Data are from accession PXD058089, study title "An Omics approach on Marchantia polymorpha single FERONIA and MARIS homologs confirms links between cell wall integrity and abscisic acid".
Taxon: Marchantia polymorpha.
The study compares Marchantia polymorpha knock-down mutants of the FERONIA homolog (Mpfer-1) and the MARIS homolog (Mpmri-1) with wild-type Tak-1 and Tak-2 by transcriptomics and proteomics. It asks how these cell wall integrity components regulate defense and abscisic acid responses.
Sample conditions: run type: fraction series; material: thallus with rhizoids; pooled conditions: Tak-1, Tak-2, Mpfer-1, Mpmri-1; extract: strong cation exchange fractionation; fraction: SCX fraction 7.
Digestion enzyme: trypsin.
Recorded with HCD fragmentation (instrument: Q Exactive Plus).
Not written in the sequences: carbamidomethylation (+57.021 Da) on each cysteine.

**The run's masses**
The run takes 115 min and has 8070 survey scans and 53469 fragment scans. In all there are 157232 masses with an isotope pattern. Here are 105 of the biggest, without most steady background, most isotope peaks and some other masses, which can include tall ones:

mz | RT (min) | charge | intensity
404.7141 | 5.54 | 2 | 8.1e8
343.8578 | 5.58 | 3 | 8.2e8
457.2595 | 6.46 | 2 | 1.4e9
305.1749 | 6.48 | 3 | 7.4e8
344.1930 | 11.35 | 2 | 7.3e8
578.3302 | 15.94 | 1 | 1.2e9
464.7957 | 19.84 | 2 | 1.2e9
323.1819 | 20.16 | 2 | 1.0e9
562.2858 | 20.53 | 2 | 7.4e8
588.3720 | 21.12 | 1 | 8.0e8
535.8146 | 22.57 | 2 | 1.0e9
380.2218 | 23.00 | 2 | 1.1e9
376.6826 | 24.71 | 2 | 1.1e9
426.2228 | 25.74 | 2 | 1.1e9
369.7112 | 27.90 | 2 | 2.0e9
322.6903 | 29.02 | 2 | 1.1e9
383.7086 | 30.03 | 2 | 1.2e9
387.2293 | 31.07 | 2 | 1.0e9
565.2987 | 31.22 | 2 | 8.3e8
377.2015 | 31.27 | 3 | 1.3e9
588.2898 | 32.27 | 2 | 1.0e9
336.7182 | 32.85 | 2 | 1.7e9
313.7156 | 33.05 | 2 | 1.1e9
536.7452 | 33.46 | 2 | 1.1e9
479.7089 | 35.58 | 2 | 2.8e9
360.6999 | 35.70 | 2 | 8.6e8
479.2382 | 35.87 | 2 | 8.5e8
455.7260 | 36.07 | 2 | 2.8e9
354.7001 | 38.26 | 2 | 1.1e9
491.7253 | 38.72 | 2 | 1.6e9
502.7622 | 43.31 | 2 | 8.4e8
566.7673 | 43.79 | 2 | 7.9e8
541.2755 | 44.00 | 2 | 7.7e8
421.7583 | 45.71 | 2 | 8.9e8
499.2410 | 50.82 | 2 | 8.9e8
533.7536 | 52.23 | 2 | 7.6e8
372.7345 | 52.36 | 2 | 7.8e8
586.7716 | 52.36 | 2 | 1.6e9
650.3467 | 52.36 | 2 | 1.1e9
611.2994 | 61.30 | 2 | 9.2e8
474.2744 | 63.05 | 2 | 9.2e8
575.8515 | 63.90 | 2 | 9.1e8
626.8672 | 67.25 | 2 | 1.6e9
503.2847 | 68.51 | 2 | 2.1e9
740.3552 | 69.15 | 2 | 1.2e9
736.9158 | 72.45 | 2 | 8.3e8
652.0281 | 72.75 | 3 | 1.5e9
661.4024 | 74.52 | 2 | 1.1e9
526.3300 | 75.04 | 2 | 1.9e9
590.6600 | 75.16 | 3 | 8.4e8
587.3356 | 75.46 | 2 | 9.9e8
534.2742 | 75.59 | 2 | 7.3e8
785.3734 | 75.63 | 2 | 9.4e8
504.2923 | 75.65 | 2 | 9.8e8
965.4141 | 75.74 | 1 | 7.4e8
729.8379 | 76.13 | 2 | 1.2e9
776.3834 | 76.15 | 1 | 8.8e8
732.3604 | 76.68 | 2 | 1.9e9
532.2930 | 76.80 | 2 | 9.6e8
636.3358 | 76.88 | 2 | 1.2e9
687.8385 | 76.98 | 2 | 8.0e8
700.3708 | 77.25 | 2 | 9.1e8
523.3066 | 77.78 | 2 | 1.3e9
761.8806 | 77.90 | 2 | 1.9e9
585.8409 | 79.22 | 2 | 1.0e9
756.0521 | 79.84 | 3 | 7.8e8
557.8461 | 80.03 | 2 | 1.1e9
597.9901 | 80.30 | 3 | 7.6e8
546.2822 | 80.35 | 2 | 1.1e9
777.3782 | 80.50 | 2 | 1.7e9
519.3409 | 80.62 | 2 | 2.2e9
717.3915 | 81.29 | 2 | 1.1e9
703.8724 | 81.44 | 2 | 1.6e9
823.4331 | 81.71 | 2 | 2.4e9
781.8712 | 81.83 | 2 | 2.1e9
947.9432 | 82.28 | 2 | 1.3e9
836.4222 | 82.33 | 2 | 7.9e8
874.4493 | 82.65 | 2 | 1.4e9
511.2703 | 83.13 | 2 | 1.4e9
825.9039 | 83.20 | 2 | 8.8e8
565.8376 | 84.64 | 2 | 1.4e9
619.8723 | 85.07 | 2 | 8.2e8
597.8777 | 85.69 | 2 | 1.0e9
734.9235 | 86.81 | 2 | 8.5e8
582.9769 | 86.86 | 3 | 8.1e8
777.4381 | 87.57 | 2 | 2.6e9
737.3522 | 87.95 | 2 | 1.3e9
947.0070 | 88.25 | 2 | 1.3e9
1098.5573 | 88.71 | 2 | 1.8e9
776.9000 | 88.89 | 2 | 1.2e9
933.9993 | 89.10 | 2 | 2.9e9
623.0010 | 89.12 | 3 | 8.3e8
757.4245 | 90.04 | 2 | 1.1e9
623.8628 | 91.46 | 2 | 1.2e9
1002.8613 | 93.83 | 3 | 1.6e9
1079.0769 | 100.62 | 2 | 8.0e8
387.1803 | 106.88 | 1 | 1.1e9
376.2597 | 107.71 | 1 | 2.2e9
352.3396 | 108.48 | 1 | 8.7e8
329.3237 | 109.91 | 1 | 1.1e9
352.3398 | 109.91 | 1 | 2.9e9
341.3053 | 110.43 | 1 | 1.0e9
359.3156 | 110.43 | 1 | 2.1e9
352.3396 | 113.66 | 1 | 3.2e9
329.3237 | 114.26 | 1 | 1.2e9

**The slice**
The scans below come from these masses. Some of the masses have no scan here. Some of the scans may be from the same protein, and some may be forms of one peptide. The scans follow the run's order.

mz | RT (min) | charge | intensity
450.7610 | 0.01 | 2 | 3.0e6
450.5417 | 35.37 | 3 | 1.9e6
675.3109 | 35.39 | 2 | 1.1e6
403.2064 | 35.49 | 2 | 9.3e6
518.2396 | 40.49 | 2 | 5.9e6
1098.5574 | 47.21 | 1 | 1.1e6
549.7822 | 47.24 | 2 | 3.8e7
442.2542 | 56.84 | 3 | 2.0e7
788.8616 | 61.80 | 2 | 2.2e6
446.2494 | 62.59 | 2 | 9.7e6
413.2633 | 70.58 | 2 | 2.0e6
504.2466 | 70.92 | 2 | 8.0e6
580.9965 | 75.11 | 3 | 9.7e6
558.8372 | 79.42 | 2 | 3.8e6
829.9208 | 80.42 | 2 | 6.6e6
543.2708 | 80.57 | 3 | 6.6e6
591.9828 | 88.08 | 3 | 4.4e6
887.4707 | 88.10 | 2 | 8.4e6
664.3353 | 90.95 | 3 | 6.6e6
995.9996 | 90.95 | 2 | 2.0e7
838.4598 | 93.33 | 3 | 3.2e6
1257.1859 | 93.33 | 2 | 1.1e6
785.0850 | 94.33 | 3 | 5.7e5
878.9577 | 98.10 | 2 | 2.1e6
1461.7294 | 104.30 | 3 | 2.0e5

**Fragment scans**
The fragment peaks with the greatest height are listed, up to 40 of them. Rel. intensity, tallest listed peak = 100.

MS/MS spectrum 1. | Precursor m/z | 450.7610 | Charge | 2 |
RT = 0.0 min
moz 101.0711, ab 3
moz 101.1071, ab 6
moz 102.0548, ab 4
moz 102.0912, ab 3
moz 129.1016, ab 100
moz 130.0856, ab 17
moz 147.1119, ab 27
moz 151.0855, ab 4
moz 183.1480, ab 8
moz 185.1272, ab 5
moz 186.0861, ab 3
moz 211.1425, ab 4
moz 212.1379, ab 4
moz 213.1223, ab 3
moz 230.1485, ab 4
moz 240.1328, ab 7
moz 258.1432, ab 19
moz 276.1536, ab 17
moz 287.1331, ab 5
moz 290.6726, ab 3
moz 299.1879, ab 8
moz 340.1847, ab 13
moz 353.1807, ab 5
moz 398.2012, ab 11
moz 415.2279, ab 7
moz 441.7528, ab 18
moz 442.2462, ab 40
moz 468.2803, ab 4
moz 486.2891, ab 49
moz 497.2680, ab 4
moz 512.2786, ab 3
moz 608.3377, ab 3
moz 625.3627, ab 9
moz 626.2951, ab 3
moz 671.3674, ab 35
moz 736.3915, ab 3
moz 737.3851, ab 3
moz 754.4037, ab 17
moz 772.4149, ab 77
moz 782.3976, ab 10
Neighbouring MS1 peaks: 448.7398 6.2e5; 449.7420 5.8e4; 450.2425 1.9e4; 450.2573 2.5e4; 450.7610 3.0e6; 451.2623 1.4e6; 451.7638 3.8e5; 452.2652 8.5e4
Ions assigned:
ion	m/z
y1	147.1119
y2	276.1536
y4	486.2891
y6	671.3674
y7	772.4149
b2	230.1485
b4	415.2279
b5	512.2786
b6	625.3627
b7	754.4037
y1-H2O	129.1016
y1-NH3	130.0856
y2-H2O	258.1432
y4-H2O	468.2803
b2-H2O	212.1379
b2-NH3	213.1223
b4-NH3	398.2012
b6-NH3	608.3377
b7-H2O	736.3915
b7-NH3	737.3851
a1	101.1071
p-H2O(2+)	441.7528
p-NH3(2+)	442.2462
int(PI-CO)	183.1480
int(GQ)	186.0861
int(PI)	211.1425
int(TGQ)	287.1331
int(PIE)	340.1847
Q immonium	101.0711
E immonium	102.0548
Possible identities:
1. KTGQPIEK (very strong)
Protein: ATP-dependent Clp protease proteolytic subunit (AXG93_855s1080, A0A176VWM5)

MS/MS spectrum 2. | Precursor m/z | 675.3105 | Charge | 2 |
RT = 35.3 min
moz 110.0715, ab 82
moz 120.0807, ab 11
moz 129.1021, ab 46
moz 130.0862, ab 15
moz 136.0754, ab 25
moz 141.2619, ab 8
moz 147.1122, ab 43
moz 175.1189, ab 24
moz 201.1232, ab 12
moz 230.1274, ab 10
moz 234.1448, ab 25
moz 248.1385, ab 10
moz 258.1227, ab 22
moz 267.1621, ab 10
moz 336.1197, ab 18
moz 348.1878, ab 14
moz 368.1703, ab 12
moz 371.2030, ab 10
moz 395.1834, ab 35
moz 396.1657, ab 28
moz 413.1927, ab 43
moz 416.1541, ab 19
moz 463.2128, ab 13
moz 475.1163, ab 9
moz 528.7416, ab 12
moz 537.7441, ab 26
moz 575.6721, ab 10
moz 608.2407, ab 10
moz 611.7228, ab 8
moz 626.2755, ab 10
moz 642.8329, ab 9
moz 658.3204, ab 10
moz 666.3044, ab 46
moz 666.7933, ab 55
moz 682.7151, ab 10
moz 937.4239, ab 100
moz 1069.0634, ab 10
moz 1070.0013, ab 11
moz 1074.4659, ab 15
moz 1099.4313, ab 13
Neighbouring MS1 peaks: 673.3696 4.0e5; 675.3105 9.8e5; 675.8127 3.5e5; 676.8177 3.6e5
Ions assigned:
ion	m/z
y1	147.1122
y2	234.1448
y3	348.1878
y4	463.2128
y5	626.2755
y8	937.4239
y9(2+)	537.7441
b3	413.1927
y1-H2O	129.1021
y1-NH3	130.0862
y9-H2O(2+)	528.7416
b2-H2O	258.1227
b3-H2O	395.1834
b3-NH3	396.1657
b5-NH3	608.2407
a2	248.1385
p-H2O(2+)	666.3044
p-NH3(2+)	666.7933
H immonium	110.0715
F immonium	120.0807
Y immonium	136.0754
Possible identities:
1. QFHPDVYDNSK (very strong)
Protein: J domain-containing protein (AXG93_1881s1130, A0A176W5M5)

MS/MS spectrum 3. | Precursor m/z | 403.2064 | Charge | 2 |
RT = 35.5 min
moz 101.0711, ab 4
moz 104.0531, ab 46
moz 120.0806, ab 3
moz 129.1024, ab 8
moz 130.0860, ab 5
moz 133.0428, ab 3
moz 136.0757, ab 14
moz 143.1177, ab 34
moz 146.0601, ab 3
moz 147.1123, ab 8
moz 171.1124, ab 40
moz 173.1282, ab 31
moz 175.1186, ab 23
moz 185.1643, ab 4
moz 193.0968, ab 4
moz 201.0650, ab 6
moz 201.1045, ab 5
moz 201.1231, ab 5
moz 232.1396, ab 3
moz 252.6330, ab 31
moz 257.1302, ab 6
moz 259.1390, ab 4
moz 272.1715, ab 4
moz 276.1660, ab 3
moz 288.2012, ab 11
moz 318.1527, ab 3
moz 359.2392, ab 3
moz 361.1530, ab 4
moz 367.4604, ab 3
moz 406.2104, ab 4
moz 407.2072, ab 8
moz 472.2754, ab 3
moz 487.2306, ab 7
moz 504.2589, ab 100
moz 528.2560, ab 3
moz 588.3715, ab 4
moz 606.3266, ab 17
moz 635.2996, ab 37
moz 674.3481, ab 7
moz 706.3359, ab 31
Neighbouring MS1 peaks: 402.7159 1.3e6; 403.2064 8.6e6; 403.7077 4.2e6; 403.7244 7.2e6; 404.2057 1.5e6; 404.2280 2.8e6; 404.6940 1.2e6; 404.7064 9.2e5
Ions assigned:
ion	m/z
y1	175.1186
y2	276.1660
y3	407.2072
y4	504.2589
y4(2+)	252.6330
y5	635.2996
y5(2+)	318.1527
y6	706.3359
b2	171.1124
y2-NH3	259.1390
y4-NH3	487.2306
a2	143.1177
M immonium	104.0531
Possible identities:
1. VAMPMTR (very strong)
Protein: ATP-dependent Clp protease proteolytic subunit (AXG93_855s1080, A0A176VWM5)

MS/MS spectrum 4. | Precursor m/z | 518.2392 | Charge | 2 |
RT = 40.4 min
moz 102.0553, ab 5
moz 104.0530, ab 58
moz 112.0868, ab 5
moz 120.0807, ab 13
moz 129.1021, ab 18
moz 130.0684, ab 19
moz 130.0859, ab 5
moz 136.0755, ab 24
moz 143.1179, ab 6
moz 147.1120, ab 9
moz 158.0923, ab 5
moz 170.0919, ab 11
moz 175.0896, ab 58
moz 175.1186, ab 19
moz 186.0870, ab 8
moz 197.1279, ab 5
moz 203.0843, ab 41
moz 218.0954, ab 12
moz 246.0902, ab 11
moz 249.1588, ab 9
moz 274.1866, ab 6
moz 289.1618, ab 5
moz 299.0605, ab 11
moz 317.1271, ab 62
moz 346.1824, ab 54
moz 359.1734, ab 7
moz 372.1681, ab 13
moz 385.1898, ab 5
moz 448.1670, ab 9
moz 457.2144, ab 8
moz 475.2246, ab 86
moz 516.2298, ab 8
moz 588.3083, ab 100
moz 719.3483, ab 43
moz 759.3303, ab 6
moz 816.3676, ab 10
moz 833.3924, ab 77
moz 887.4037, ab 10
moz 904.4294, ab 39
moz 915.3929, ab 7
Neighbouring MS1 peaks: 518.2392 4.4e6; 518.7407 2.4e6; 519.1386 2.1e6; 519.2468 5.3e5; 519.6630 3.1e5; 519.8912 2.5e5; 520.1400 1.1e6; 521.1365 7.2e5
Ions assigned:
ion	m/z
y1	175.1186
y3	289.1618
y4	346.1824
y5	475.2246
y6	588.3083
y7	719.3483
y8	833.3924
y9	904.4294
b2	203.0843
b3	317.1271
b4	448.1670
y1-NH3	158.0923
y5-H2O	457.2144
y8-NH3	816.3676
y9-NH3	887.4037
a2	175.0896
int(AN)	186.0870
int(NM-CO)	218.0954
int(NM)	246.0902
int(NML)	359.1734
E immonium	102.0553
M immonium	104.0530
R-NH3 immonium	112.0868
Possible identities:
1. MANMLEGGGR (very strong)
Protein: Isocitrate lyase (Mp_6g10540, A0AAF6BQL9)

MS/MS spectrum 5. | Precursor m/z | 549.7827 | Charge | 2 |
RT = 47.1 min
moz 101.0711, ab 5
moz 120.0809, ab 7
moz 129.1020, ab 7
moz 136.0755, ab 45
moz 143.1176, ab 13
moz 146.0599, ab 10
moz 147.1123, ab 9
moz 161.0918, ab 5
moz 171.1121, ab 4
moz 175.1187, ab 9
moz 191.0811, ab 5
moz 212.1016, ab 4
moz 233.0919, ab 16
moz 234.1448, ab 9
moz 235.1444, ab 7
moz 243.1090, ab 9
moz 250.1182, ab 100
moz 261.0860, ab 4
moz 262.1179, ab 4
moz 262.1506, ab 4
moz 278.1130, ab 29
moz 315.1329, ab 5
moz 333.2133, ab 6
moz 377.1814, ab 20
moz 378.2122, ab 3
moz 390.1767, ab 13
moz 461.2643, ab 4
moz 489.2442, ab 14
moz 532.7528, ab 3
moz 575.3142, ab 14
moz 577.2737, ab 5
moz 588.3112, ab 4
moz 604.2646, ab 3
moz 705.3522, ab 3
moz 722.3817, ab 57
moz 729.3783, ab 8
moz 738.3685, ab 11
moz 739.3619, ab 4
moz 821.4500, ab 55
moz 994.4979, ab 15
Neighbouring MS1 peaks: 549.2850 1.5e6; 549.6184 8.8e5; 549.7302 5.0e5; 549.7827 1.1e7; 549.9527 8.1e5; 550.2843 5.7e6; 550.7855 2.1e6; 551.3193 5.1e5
Ions assigned:
ion	m/z
y1	147.1123
y2	234.1448
y3	333.2133
y5	575.3142
y6	722.3817
y7	821.4500
b2	278.1130
b3	377.1814
y1-H2O	129.1020
y6-NH3	705.3522
b2-NH3	261.0860
a2	250.1182
int(NQ)	243.1090
int(FN)	262.1179
int(FNQ)	390.1767
int(VFNQ)	489.2442
Q immonium	101.0711
F immonium	120.0809
Y immonium	136.0755
Possible identities:
1. NYVFNQVSK (very strong)
Protein: ATP-dependent Clp protease proteolytic subunit (AXG93_855s1080, A0A176VWM5)

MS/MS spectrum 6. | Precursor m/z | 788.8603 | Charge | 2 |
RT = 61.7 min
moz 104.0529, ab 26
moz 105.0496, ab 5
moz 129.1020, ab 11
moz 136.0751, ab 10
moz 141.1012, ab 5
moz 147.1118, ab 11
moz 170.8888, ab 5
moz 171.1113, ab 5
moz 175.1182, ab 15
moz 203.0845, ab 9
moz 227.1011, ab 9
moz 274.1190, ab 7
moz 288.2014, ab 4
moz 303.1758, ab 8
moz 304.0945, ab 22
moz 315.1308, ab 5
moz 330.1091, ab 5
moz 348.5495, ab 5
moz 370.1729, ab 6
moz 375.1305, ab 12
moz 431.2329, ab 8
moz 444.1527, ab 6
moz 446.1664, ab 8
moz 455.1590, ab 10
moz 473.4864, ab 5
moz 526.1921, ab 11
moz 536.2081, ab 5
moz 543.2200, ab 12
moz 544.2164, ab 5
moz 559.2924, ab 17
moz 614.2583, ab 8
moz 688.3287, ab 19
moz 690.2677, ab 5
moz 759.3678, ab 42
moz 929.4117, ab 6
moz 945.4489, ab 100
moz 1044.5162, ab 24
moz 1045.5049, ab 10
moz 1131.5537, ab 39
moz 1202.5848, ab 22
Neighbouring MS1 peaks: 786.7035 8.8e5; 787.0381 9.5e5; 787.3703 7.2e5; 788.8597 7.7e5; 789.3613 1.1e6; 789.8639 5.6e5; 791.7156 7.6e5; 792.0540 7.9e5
Ions assigned:
ion	m/z
y1	175.1182
y2	303.1758
y3	431.2329
y4	559.2924
y5	688.3287
y6	759.3678
y7	945.4489
y8	1044.5162
y9	1131.5537
y10	1202.5848
b3	304.0945
b4	375.1305
b5	446.1664
b7-H2O	614.2583
int(MA)	203.0845
int(MAA)	274.1190
M immonium	104.0529
Possible identities:
1. GDMAASVWAEQQQR (very strong)
Protein: J domain-containing protein (AXG93_1881s1130, A0A176W5M5)

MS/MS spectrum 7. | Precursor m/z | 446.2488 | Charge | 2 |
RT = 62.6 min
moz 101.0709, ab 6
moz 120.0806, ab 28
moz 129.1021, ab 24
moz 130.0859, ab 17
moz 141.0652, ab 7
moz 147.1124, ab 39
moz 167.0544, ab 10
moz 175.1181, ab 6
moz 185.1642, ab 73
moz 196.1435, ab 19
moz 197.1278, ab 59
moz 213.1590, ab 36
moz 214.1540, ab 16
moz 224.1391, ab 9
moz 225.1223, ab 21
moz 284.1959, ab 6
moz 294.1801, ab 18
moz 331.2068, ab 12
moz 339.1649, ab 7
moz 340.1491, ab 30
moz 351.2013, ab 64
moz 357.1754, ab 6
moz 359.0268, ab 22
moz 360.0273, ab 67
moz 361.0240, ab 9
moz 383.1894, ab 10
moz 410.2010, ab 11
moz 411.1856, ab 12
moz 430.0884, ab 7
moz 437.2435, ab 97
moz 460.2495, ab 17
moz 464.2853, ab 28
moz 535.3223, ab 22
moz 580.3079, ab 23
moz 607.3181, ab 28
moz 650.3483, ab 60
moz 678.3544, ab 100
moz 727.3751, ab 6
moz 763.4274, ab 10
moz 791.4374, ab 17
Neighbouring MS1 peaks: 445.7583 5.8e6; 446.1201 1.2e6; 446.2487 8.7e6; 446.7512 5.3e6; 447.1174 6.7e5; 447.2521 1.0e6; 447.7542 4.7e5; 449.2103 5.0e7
Ions assigned:
ion	m/z
y1	147.1124
y2	294.1801
y3	351.2013
y4	464.2853
y5	535.3223
y6	650.3483
y7	763.4274
b3	357.1754
y1-H2O	129.1021
y1-NH3	130.0859
b2-H2O	224.1391
b2-NH3	225.1223
b3-H2O	339.1649
b3-NH3	340.1491
b4-H2O	410.2010
b4-NH3	411.1856
b6-H2O	580.3079
b7-H2O	727.3751
a1	101.0709
a2	214.1540
p-H2O(2+)	437.2435
F immonium	120.0806
Possible identities:
1. QLDALGFK (very strong)
Protein: Isocitrate lyase (Mp_6g10540, A0AAF6BQL9)
Likely co-fragmented peptide: VLAFEVGR/2 at m/z 445.76, with y1 175.1181, b2 213.1590, b3 284.1959, y3 331.2068, y4 460.2495, y5 607.3181, y6 678.3544, y7 791.4374

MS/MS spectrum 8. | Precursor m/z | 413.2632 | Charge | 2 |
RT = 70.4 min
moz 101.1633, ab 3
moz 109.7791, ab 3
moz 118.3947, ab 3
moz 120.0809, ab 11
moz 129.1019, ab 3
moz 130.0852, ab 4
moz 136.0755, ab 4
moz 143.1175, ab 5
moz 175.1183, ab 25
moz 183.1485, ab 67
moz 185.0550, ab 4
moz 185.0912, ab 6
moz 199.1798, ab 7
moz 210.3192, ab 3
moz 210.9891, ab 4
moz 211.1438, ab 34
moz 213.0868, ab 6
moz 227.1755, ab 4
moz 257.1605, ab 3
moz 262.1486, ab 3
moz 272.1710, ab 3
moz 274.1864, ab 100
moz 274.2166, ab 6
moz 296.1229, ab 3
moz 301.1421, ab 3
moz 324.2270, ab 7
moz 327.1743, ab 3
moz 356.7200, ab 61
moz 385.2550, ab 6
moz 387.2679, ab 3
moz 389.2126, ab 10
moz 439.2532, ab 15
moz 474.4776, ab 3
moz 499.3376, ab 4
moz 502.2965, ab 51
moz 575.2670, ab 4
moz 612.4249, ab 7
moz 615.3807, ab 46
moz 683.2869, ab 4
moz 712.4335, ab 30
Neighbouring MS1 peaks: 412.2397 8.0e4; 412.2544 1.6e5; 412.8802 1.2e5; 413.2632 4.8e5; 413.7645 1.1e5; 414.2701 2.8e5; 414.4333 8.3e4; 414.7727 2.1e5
Ions assigned:
ion	m/z
y1	175.1183
y2	274.1864
y3	389.2126
y4	502.2965
y5	615.3807
y6	712.4335
y6(2+)	356.7200
b2	211.1438
b3	324.2270
y2-NH3	257.1605
a2	183.1485
int(IL-CO)	199.1798
int(IL)	227.1755
int(PILD)	439.2532
Possible identities:
1. LPILDVR (very strong)
Protein: AB hydrolase-1 domain-containing protein (Mp_5g24160, A0AAF6BLQ7)

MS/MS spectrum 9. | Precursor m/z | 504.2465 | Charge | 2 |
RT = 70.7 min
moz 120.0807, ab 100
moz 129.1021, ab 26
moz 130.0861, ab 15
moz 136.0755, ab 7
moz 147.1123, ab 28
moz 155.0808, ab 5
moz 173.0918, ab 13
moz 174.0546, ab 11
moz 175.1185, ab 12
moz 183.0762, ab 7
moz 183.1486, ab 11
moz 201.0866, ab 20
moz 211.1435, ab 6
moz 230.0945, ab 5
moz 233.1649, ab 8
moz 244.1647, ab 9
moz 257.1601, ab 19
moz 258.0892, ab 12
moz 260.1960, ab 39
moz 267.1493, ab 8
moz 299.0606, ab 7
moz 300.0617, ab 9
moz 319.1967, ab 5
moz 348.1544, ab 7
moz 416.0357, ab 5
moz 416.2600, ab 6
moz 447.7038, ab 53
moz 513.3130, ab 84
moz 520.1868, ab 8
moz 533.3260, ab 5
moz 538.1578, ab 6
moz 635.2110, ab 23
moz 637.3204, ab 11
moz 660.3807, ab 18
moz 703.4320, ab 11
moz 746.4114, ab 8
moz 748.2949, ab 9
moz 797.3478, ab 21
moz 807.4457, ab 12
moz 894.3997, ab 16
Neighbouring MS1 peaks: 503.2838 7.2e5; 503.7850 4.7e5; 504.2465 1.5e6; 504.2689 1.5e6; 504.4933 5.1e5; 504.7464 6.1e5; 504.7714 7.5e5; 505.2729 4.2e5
Ions assigned:
ion	m/z
y1	147.1123
y2	260.1960
y5	637.3204
y6	797.3478
y7	894.3997
y7(2+)	447.7038
b2	211.1435
b6	748.2949
y1-H2O	129.1021
y1-NH3	130.0861
a2	183.1486
int(PC-CO)	230.0945
int(PC)	258.0892
int(PCFD)	520.1868
int(CFDD)	538.1578
int(PCFDD)	635.2110
F immonium	120.0807
Possible identities:
1. LPCFDDLK (very strong)
Protein: Isocitrate lyase (Mp_6g10540, A0AAF6BQL9)

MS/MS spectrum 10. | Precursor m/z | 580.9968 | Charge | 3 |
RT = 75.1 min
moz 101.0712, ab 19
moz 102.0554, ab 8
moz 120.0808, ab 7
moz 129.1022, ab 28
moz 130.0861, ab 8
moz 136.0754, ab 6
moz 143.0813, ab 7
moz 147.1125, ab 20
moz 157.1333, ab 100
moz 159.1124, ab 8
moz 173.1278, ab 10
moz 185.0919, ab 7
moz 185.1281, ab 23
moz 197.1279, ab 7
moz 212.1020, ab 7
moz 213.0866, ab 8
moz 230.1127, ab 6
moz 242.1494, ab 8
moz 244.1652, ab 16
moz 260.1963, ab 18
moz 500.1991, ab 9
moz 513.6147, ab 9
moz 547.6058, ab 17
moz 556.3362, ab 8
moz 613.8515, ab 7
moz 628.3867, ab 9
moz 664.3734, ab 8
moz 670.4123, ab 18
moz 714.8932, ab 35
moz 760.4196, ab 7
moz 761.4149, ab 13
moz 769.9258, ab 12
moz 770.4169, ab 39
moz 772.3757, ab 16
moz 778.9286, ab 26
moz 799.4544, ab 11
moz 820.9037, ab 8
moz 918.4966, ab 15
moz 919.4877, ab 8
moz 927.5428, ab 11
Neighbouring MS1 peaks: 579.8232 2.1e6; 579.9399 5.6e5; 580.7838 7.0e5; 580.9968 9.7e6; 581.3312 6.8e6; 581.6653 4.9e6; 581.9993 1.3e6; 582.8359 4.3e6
Ions assigned:
ion	m/z
y1	147.1125
y2	260.1963
y6	670.4123
y7	799.4544
y8	927.5428
y10(2+)	556.3362
y11(2+)	613.8515
y12(2+)	664.3734
y13(2+)	714.8932
y14(2+)	778.9286
b2	185.1281
y1-H2O	129.1022
y1-NH3	130.0861
y14-H2O(2+)	769.9258
y14-NH3(2+)	770.4169
a2	157.1333
int(QT-H2O)	212.1020
int(QT)	230.1127
int(IQ)	242.1494
Q immonium	101.0712
E immonium	102.0554
Possible identities:
1. AIQTTDALKEPLAELK (very strong)
Protein: AB hydrolase-1 domain-containing protein (Mp_5g24160, A0AAF6BLQ7)

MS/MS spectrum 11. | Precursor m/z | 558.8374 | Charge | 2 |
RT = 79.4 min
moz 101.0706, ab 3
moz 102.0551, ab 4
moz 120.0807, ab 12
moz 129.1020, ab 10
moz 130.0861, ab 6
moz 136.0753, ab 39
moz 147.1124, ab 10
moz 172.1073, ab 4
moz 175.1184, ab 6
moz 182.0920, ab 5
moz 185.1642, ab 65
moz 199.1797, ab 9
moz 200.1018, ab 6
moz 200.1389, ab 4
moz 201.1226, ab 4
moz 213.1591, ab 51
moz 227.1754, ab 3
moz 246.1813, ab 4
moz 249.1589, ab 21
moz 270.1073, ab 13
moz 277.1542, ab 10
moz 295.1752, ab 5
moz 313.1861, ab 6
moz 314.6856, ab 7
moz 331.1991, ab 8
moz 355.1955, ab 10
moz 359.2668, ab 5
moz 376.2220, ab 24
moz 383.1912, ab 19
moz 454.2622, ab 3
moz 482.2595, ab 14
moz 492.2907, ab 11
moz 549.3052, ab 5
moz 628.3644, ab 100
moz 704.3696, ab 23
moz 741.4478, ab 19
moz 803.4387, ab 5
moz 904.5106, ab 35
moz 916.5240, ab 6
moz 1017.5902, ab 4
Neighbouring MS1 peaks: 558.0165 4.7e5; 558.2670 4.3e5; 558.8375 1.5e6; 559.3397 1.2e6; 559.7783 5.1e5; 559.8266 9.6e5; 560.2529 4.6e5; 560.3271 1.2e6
Ions assigned:
ion	m/z
y1	147.1124
y2	246.1813
y3	359.2668
y6	628.3644
y6(2+)	314.6856
y7	741.4478
y8	904.5106
y9	1017.5902
b2	213.1591
b3	376.2220
y1-H2O	129.1020
y1-NH3	130.0861
a2	185.1642
int(LY-CO)	249.1589
int(PGD)	270.1073
int(LY)	277.1542
int(IPGD)	383.1912
int(PGDIV)	482.2595
Y immonium	136.0753
Possible identities:
1. VLYIPGDIVK (very strong)
Protein: Dihydrolipoamide acetyltransferase component of pyruvate dehydrogenase complex (AXG93_1162s1120, A0A176WSG2)

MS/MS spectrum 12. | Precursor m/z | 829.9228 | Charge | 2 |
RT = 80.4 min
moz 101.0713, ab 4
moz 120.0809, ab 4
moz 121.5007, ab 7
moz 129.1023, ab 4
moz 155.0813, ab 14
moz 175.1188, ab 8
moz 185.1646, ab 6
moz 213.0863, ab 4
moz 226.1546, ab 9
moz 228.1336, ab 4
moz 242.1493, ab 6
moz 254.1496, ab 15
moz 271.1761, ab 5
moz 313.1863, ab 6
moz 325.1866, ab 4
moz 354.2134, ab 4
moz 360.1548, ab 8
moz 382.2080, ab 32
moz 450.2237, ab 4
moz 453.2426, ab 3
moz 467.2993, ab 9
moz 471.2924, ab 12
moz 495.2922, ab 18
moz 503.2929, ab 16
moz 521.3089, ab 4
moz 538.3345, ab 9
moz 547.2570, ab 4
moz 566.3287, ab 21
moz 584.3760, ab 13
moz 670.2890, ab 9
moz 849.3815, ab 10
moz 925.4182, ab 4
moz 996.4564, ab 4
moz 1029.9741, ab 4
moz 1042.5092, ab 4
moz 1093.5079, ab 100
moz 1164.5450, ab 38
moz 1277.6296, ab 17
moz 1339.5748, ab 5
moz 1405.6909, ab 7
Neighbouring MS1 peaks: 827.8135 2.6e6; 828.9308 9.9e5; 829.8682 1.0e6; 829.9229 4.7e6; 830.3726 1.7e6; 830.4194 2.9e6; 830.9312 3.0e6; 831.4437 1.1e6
Ions assigned:
ion	m/z
y1	175.1188
y5	503.2929
y8	925.4182
y9	996.4564
y10	1093.5079
y10(2+)	547.2570
y11	1164.5450
y12	1277.6296
y13	1405.6909
b2	155.0813
b3	254.1496
b4	382.2080
b5	495.2922
b6	566.3287
a3	226.1546
a4	354.2134
a5	467.2993
a6	538.3345
int(VQ)	228.1336
int(QL)	242.1493
int(QLA)	313.1863
Q immonium	101.0713
F immonium	120.0809
Possible identities:
1. PGVQLAPACFDGLSAR (very strong)
Protein: Isocitrate lyase (Mp_6g10540, A0AAF6BQL9)

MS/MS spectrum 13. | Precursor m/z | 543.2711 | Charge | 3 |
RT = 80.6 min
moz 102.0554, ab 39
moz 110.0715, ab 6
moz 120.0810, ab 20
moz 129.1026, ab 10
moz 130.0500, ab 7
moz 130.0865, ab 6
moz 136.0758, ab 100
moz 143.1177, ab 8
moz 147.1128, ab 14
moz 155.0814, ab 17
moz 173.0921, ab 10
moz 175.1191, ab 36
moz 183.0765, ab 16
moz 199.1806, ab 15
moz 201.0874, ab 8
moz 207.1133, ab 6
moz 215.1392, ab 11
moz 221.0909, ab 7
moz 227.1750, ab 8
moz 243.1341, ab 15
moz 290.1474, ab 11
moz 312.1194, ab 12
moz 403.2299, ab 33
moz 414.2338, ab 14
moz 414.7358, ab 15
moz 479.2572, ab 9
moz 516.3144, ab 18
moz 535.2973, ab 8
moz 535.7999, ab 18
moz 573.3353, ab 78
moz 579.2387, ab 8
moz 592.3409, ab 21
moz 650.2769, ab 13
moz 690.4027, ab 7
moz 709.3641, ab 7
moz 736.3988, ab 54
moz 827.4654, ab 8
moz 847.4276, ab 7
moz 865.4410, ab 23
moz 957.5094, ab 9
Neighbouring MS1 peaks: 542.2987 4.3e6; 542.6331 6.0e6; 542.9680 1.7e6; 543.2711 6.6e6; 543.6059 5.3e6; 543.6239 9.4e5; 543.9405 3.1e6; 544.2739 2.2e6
Ions assigned:
ion	m/z
y1	175.1191
y2	290.1474
y3	403.2299
y4	516.3144
y5	573.3353
y6	736.3988
y7	865.4410
b5	579.2387
b6	650.2769
y7-H2O	847.4276
a2	207.1133
int(EA-CO)	173.0921
int(EA-H2O)	183.0765
int(LI-CO)	199.1806
int(EA)	201.0874
int(LE-CO)	215.1392
int(YG)	221.0909
int(LI)	227.1750
int(LE)	243.1341
E immonium	102.0554
F immonium	120.0810
Y immonium	136.0758
Possible identities:
1. FSSQEALEYGLIDR (very strong)
Protein: ATP-dependent Clp protease proteolytic subunit (AXG93_855s1080, A0A176VWM5)

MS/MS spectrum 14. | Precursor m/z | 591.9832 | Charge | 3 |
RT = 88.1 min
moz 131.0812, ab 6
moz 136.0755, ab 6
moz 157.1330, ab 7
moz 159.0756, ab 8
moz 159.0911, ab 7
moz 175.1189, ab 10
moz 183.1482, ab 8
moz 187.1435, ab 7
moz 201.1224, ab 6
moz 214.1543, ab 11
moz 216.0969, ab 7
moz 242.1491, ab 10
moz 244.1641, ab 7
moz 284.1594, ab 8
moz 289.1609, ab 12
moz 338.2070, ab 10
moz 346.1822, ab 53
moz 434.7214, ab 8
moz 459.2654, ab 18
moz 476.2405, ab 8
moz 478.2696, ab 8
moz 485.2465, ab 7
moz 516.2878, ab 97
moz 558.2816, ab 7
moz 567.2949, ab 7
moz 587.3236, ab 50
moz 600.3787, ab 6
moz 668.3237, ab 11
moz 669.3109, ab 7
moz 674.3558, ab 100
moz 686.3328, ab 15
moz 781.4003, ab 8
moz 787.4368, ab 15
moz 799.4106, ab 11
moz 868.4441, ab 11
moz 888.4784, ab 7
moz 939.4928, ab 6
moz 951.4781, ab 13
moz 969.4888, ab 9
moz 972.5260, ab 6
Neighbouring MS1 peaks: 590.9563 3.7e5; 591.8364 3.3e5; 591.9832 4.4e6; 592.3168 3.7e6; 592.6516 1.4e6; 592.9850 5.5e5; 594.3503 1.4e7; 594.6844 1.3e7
Ions assigned:
ion	m/z
y1	175.1189
y3	289.1609
y4	346.1822
y5	459.2654
y6	516.2878
y7	587.3236
y8	674.3558
y9	787.4368
y10	888.4784
b2	242.1491
b6	686.3328
b7	799.4106
b3-NH3	338.2070
b6-H2O	668.3237
b6-NH3	669.3109
b7-H2O	781.4003
b8-H2O	868.4441
b9-H2O	969.4888
a2	214.1543
int(SA-CO)	131.0812
int(SA)	159.0756
int(SL)	201.1224
int(SAG)	216.0969
Possible identities:
1. QLLEDSLSTLSAGLGGGR (very strong)
Protein: Isocitrate lyase (Mp_6g10540, A0AAF6BQL9)

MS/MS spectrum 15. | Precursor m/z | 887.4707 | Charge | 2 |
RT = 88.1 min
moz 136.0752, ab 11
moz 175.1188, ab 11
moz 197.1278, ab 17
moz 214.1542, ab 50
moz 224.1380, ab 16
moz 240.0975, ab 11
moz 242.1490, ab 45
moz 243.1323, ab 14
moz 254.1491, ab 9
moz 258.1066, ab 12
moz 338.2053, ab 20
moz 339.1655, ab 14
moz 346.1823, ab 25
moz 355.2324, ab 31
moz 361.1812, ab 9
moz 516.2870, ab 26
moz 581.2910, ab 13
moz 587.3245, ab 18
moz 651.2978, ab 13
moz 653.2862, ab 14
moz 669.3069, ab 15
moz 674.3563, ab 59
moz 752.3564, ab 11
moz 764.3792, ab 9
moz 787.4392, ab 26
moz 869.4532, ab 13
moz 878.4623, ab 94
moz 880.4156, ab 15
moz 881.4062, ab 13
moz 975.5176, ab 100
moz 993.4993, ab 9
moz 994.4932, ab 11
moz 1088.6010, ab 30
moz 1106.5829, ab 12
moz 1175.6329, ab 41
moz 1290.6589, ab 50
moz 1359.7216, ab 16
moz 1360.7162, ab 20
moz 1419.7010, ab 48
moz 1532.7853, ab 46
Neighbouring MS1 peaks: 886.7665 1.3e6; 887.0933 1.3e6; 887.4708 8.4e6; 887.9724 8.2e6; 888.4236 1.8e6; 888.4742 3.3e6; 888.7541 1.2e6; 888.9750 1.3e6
The same neutral mass as scan 14, in a different charge state and at about the same time. The peaks in common include that scan's b2, y1, y4, y6, y7, y8 and y9.
Ions assigned:
ion	m/z
y1	175.1188
y4	346.1823
y6	516.2870
y7	587.3245
y8	674.3563
y9	787.4392
y11	975.5176
y12	1088.6010
y13	1175.6329
y14	1290.6589
y15	1419.7010
y16	1532.7853
b2	242.1490
b3	355.2324
b2-H2O	224.1380
b3-NH3	338.2053
b5-H2O	581.2910
b6-NH3	669.3069
a2	214.1542
p-H2O(2+)	878.4623
int(LE)	243.1323
Possible identities:
1. QLLEDSLSTLSAGLGGGR (very strong)
Protein: Isocitrate lyase (Mp_6g10540, A0AAF6BQL9)
Likely co-fragmented peptide: EQVFSTYSDNQPGVLIQVYEGER/3 at m/z 886.76, with b2 258.1066, y3 361.1812, y5 653.2862, y6 752.3564, y7 880.4156, y8 993.4993, y9 1106.5829, y12 1359.7216

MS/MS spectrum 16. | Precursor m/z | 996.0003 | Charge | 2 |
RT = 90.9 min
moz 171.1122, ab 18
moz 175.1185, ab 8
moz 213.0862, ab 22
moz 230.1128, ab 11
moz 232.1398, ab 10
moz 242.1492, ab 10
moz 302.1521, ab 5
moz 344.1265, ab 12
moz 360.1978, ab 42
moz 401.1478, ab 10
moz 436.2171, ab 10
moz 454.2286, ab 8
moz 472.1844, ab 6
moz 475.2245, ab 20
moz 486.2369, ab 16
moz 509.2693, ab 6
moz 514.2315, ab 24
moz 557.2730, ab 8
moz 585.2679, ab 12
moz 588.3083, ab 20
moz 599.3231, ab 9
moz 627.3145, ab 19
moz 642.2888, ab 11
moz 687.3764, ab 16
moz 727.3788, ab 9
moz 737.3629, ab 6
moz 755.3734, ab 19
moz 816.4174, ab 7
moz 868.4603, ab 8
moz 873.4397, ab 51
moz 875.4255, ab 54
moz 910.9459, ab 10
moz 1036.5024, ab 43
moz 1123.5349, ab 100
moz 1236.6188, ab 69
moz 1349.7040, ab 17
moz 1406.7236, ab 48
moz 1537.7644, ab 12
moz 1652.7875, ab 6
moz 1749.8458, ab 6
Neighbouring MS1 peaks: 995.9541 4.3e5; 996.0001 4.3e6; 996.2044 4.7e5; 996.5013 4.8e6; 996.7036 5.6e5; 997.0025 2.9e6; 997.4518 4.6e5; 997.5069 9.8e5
Ions assigned:
ion	m/z
y1	175.1185
y2	232.1398
y3	360.1978
y4	475.2245
y5	588.3083
y6	687.3764
y7	816.4174
y8	873.4397
y9	1036.5024
y10	1123.5349
y11	1236.6188
y12	1349.7040
y13	1406.7236
y14	1537.7644
y15	1652.7875
y16	1749.8458
y16(2+)	875.4255
y17(2+)	910.9459
b2	171.1122
b3	242.1492
b5	454.2286
b6	585.2679
b7	642.2888
b8	755.3734
b9	868.4603
b5-H2O	436.2171
b8-H2O	737.3629
a6	557.2730
a8	727.3788
int(PD)	213.0862
int(MGL)	302.1521
int(PDM)	344.1265
int(PDMG)	401.1478
int(PDMGL)	514.2315
int(PDMGLL)	627.3145
Possible identities:
1. LGAPDMGLLSYGEVLDQGR (very strong)
Protein: Isocitrate lyase (Mp_6g10540, A0AAF6BQL9)

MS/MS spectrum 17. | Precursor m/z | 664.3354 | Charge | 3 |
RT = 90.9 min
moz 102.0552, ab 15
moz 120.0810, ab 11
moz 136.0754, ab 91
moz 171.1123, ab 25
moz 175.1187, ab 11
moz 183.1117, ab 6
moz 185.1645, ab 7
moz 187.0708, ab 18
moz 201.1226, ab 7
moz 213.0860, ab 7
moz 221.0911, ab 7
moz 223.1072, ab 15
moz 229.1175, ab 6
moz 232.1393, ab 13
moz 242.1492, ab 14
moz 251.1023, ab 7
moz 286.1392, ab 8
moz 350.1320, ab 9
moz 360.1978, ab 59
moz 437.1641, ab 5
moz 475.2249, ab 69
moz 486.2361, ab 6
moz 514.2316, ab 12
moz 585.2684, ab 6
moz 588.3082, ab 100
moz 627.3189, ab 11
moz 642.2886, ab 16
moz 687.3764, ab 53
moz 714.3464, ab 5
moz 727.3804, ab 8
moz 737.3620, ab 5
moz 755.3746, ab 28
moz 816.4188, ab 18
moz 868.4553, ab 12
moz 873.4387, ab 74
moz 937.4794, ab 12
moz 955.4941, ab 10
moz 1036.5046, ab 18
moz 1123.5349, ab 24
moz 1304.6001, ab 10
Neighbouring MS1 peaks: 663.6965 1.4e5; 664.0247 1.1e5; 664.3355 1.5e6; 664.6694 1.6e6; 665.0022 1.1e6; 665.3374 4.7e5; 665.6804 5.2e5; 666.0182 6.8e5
The same neutral mass as scan 16, in a different charge state and at about the same time. Recurring here: scan 16's y3, y4, y5, y6, y7, y8, y9 and y10.
Ions assigned:
ion	m/z
y1	175.1187
y2	232.1393
y3	360.1978
y4	475.2249
y5	588.3082
y6	687.3764
y7	816.4188
y8	873.4387
y9	1036.5046
y10	1123.5349
b2	171.1123
b3	242.1492
b6	585.2684
b7	642.2886
b8	755.3746
b9	868.4553
b10	955.4941
b8-H2O	737.3620
b10-H2O	937.4794
a8	727.3804
int(LS-H2O)	183.1117
int(GE)	187.0708
int(LS)	201.1226
int(PD)	213.0860
int(YG)	221.0911
int(SY-CO)	223.1072
int(EV)	229.1175
int(SY)	251.1023
int(GEV)	286.1392
int(YGE)	350.1320
int(SYGE)	437.1641
int(PDMGL)	514.2316
int(PDMGLL)	627.3189
E immonium	102.0552
Y immonium	136.0754
Possible identities:
1. LGAPDMGLLSYGEVLDQGR (very strong)
Protein: Isocitrate lyase (Mp_6g10540, A0AAF6BQL9)

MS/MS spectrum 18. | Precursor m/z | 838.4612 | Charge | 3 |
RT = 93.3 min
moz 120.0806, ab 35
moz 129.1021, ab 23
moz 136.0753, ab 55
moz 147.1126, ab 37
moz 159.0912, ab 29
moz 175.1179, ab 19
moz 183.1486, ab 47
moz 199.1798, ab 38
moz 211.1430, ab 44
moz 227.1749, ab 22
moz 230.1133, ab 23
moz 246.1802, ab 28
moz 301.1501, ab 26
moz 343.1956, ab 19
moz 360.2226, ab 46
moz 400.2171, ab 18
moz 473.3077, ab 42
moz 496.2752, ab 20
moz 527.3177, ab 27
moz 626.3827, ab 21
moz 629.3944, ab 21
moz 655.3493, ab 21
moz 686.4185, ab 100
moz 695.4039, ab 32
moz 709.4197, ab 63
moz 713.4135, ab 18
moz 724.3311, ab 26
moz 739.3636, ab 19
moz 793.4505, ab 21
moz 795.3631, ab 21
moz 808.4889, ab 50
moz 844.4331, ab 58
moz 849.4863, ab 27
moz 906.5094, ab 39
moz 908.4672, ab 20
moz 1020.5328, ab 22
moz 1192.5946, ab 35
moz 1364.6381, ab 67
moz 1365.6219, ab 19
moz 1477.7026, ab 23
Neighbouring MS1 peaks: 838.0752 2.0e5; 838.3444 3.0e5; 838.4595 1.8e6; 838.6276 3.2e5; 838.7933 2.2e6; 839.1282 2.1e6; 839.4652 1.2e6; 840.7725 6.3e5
Ions assigned:
ion	m/z
y1	147.1126
y2	246.1802
y3	360.2226
y4	473.3077
y6	629.3944
y7	686.4185
y8	849.4863
y9	906.5094
y10	1020.5328
y12	1192.5946
y14	1364.6381
y15	1477.7026
y15(2+)	739.3636
y17(2+)	844.4331
b2	227.1749
b5	527.3177
b6	626.3827
b7	713.4135
y1-H2O	129.1021
y3-NH3	343.1956
b7-H2O	695.4039
b8-H2O	808.4889
a2	199.1798
int(IP-CO)	183.1486
int(IP)	211.1430
int(TQ)	230.1133
int(TQA)	301.1501
int(TQAV)	400.2171
int(PIIGD)	496.2752
Y immonium	136.0753
Possible identities:
1. LITQAVSIPIIGDGDNGYGGVLNVK (very strong)
Protein: Isocitrate lyase (Mp_6g10540, A0AAF6BQL9)

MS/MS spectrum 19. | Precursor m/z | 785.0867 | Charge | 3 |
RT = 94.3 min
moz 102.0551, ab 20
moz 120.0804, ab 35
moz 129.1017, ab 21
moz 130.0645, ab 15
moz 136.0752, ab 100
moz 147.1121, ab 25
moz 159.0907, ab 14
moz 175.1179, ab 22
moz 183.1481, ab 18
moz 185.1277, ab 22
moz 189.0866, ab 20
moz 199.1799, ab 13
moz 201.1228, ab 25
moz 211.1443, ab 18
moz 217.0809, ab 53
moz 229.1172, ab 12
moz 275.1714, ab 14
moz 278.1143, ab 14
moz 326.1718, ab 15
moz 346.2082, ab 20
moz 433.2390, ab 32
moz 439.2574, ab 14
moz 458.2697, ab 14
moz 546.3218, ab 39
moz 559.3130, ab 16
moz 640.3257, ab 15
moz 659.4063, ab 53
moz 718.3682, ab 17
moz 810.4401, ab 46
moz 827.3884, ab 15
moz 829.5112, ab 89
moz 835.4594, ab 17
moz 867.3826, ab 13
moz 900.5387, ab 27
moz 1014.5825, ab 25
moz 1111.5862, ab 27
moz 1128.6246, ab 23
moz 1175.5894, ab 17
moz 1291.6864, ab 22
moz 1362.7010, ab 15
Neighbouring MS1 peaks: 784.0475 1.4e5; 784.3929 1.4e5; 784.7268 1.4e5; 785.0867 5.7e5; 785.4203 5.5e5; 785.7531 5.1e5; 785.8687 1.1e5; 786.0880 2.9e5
Ions assigned:
ion	m/z
y1	147.1121
y3	275.1714
y4	346.2082
y5	433.2390
y6	546.3218
y7	659.4063
y9	829.5112
y10	900.5387
y11	1014.5825
y12	1128.6246
y13	1291.6864
b2	217.0809
y1-H2O	129.1017
y2-NH3	201.1228
b7-H2O	640.3257
b9-H2O	810.4401
a2	189.0866
int(LA)	185.1277
int(EV)	229.1172
int(YN)	278.1143
E immonium	102.0551
Y immonium	136.0752
Possible identities:
1. SEVGTLALGYAYNNAGLLLSAGAK (very strong)
Protein: ATP-dependent Clp protease proteolytic subunit (AXG93_855s1080, A0A176VWM5)

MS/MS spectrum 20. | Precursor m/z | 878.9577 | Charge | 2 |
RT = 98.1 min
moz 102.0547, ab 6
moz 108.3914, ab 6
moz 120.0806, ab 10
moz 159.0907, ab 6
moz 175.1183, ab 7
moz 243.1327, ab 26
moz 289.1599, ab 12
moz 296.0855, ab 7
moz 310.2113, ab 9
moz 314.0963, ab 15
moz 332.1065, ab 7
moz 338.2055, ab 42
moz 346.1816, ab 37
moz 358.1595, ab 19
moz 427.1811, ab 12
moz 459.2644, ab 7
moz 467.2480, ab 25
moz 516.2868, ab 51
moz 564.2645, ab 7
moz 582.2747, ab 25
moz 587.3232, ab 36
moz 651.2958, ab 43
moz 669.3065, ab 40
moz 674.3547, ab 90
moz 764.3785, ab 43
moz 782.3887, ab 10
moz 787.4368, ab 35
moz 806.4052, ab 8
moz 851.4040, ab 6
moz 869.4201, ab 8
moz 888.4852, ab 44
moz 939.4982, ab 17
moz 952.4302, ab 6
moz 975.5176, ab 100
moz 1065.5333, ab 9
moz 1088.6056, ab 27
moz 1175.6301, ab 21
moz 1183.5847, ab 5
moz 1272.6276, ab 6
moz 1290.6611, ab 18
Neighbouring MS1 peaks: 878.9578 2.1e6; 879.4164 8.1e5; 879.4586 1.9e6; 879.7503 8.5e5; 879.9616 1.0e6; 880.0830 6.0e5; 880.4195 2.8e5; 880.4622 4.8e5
Against scan 15, this peptide measures about 17.03 Da lighter. Shared peaks include scan 15's y6, y7, y8, y9, y11, y12, y13 and y14. Moved by the same mass: that scan's b3 to 338.2055.
Ions assigned:
ion	m/z
y1	175.1183
y3	289.1599
y4	346.1816
y5	459.2644
y6	516.2868
y7	587.3232
y8	674.3547
y9	787.4368
y10	888.4852
y11	975.5176
y12	1088.6056
y13	1175.6301
y14	1290.6611
b3	338.2055
b4	467.2480
b5	582.2747
b6	669.3065
b7	782.3887
b8	869.4201
b5-H2O	564.2645
b6-H2O	651.2958
b7-H2O	764.3785
b8-H2O	851.4040
b10-H2O	1065.5333
a3	310.2113
int(LE)	243.1327
int(EDS-H2O)	314.0963
int(EDS)	332.1065
int(LED)	358.1595
E immonium	102.0547
Possible identities:
1. [Gln->pyro-Glu]-QLLEDSLSTLSAGLGGGR (very strong)
Protein: Isocitrate lyase (Mp_6g10540, A0AAF6BQL9)

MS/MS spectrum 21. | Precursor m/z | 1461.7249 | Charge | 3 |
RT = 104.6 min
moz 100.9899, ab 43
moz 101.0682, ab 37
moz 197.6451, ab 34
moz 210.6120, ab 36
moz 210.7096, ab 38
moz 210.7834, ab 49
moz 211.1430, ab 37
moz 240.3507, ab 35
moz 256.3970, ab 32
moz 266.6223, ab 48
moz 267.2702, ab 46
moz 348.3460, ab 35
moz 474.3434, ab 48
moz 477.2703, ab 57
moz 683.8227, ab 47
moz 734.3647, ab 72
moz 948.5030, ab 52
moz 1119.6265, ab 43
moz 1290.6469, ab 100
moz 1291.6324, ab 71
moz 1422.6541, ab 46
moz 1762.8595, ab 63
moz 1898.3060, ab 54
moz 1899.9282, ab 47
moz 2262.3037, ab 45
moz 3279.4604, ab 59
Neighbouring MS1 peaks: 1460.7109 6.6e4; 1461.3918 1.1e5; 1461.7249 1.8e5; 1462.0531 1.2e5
Ions assigned: -
Possible identities: unassigned

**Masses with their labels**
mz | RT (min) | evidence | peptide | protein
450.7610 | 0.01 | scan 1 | KTGQPIEK | ATP-dependent Clp protease proteolytic subunit (A0A176VWM5)
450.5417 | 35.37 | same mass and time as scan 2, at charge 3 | QFHPDVYDNSK | J domain-containing protein (A0A176W5M5)
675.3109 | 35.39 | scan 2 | QFHPDVYDNSK | J domain-containing protein (A0A176W5M5)
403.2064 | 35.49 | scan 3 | VAMPMTR | ATP-dependent Clp protease proteolytic subunit (A0A176VWM5)
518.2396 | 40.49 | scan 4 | MANMLEGGGR | Isocitrate lyase (A0AAF6BQL9)
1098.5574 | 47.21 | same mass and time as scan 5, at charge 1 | NYVFNQVSK | ATP-dependent Clp protease proteolytic subunit (A0A176VWM5)
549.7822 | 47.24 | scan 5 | NYVFNQVSK | ATP-dependent Clp protease proteolytic subunit (A0A176VWM5)
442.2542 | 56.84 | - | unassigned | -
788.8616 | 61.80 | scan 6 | GDMAASVWAEQQQR | J domain-containing protein (A0A176W5M5)
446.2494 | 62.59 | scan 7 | QLDALGFK | Isocitrate lyase (A0AAF6BQL9)
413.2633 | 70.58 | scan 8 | LPILDVR | AB hydrolase-1 domain-containing protein (A0AAF6BLQ7)
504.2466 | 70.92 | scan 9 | LPCFDDLK | Isocitrate lyase (A0AAF6BQL9)
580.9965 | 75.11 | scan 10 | AIQTTDALKEPLAELK | AB hydrolase-1 domain-containing protein (A0AAF6BLQ7)
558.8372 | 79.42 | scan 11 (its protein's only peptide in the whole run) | VLYIPGDIVK | Dihydrolipoamide acetyltransferase component of pyruvate dehydrogenase complex (A0A176WSG2) (rests on one peptide)
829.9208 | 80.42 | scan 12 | PGVQLAPACFDGLSAR | Isocitrate lyase (A0AAF6BQL9)
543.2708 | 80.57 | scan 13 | FSSQEALEYGLIDR | ATP-dependent Clp protease proteolytic subunit (A0A176VWM5)
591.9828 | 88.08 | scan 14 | QLLEDSLSTLSAGLGGGR | Isocitrate lyase (A0AAF6BQL9)
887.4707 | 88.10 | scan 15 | QLLEDSLSTLSAGLGGGR | Isocitrate lyase (A0AAF6BQL9)
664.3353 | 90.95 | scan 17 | LGAPDMGLLSYGEVLDQGR | Isocitrate lyase (A0AAF6BQL9)
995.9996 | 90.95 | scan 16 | LGAPDMGLLSYGEVLDQGR | Isocitrate lyase (A0AAF6BQL9)
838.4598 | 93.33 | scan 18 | LITQAVSIPIIGDGDNGYGGVLNVK | Isocitrate lyase (A0AAF6BQL9)
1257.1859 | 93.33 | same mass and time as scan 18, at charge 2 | LITQAVSIPIIGDGDNGYGGVLNVK | Isocitrate lyase (A0AAF6BQL9)
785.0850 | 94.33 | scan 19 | SEVGTLALGYAYNNAGLLLSAGAK | ATP-dependent Clp protease proteolytic subunit (A0A176VWM5)
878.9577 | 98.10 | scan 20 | [Gln->pyro-Glu]-QLLEDSLSTLSAGLGGGR | Isocitrate lyase (A0AAF6BQL9)
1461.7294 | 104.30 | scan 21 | unassigned | -

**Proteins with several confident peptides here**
- Scans 1, 3, 5, 13 and 19: 5 peptides of ATP-dependent Clp protease proteolytic subunit (AXG93_855s1080, A0A176VWM5). These scans cover residues 177-200, 204-210, 239-255 and 266-279 of its 301 residues.
- Scans 2 and 6: 2 peptides of J domain-containing protein (AXG93_1881s1130, A0A176W5M5). These scans cover residues 166-176 and 238-251 of its 409 residues.
- Scans 4, 7, 9, 12, 14, 15, 16, 17, 18 and 20: 7 peptides of Isocitrate lyase (Mp_6g10540, A0AAF6BQL9). These scans cover residues 142-157, 179-222, 335-344, 352-359, 393-400 and 505-522 of its 544 residues.
- Scans 8 and 10: 2 peptides of AB hydrolase-1 domain-containing protein (Mp_5g24160, A0AAF6BLQ7). These scans cover residues 71-86 and 299-305 of its 382 residues.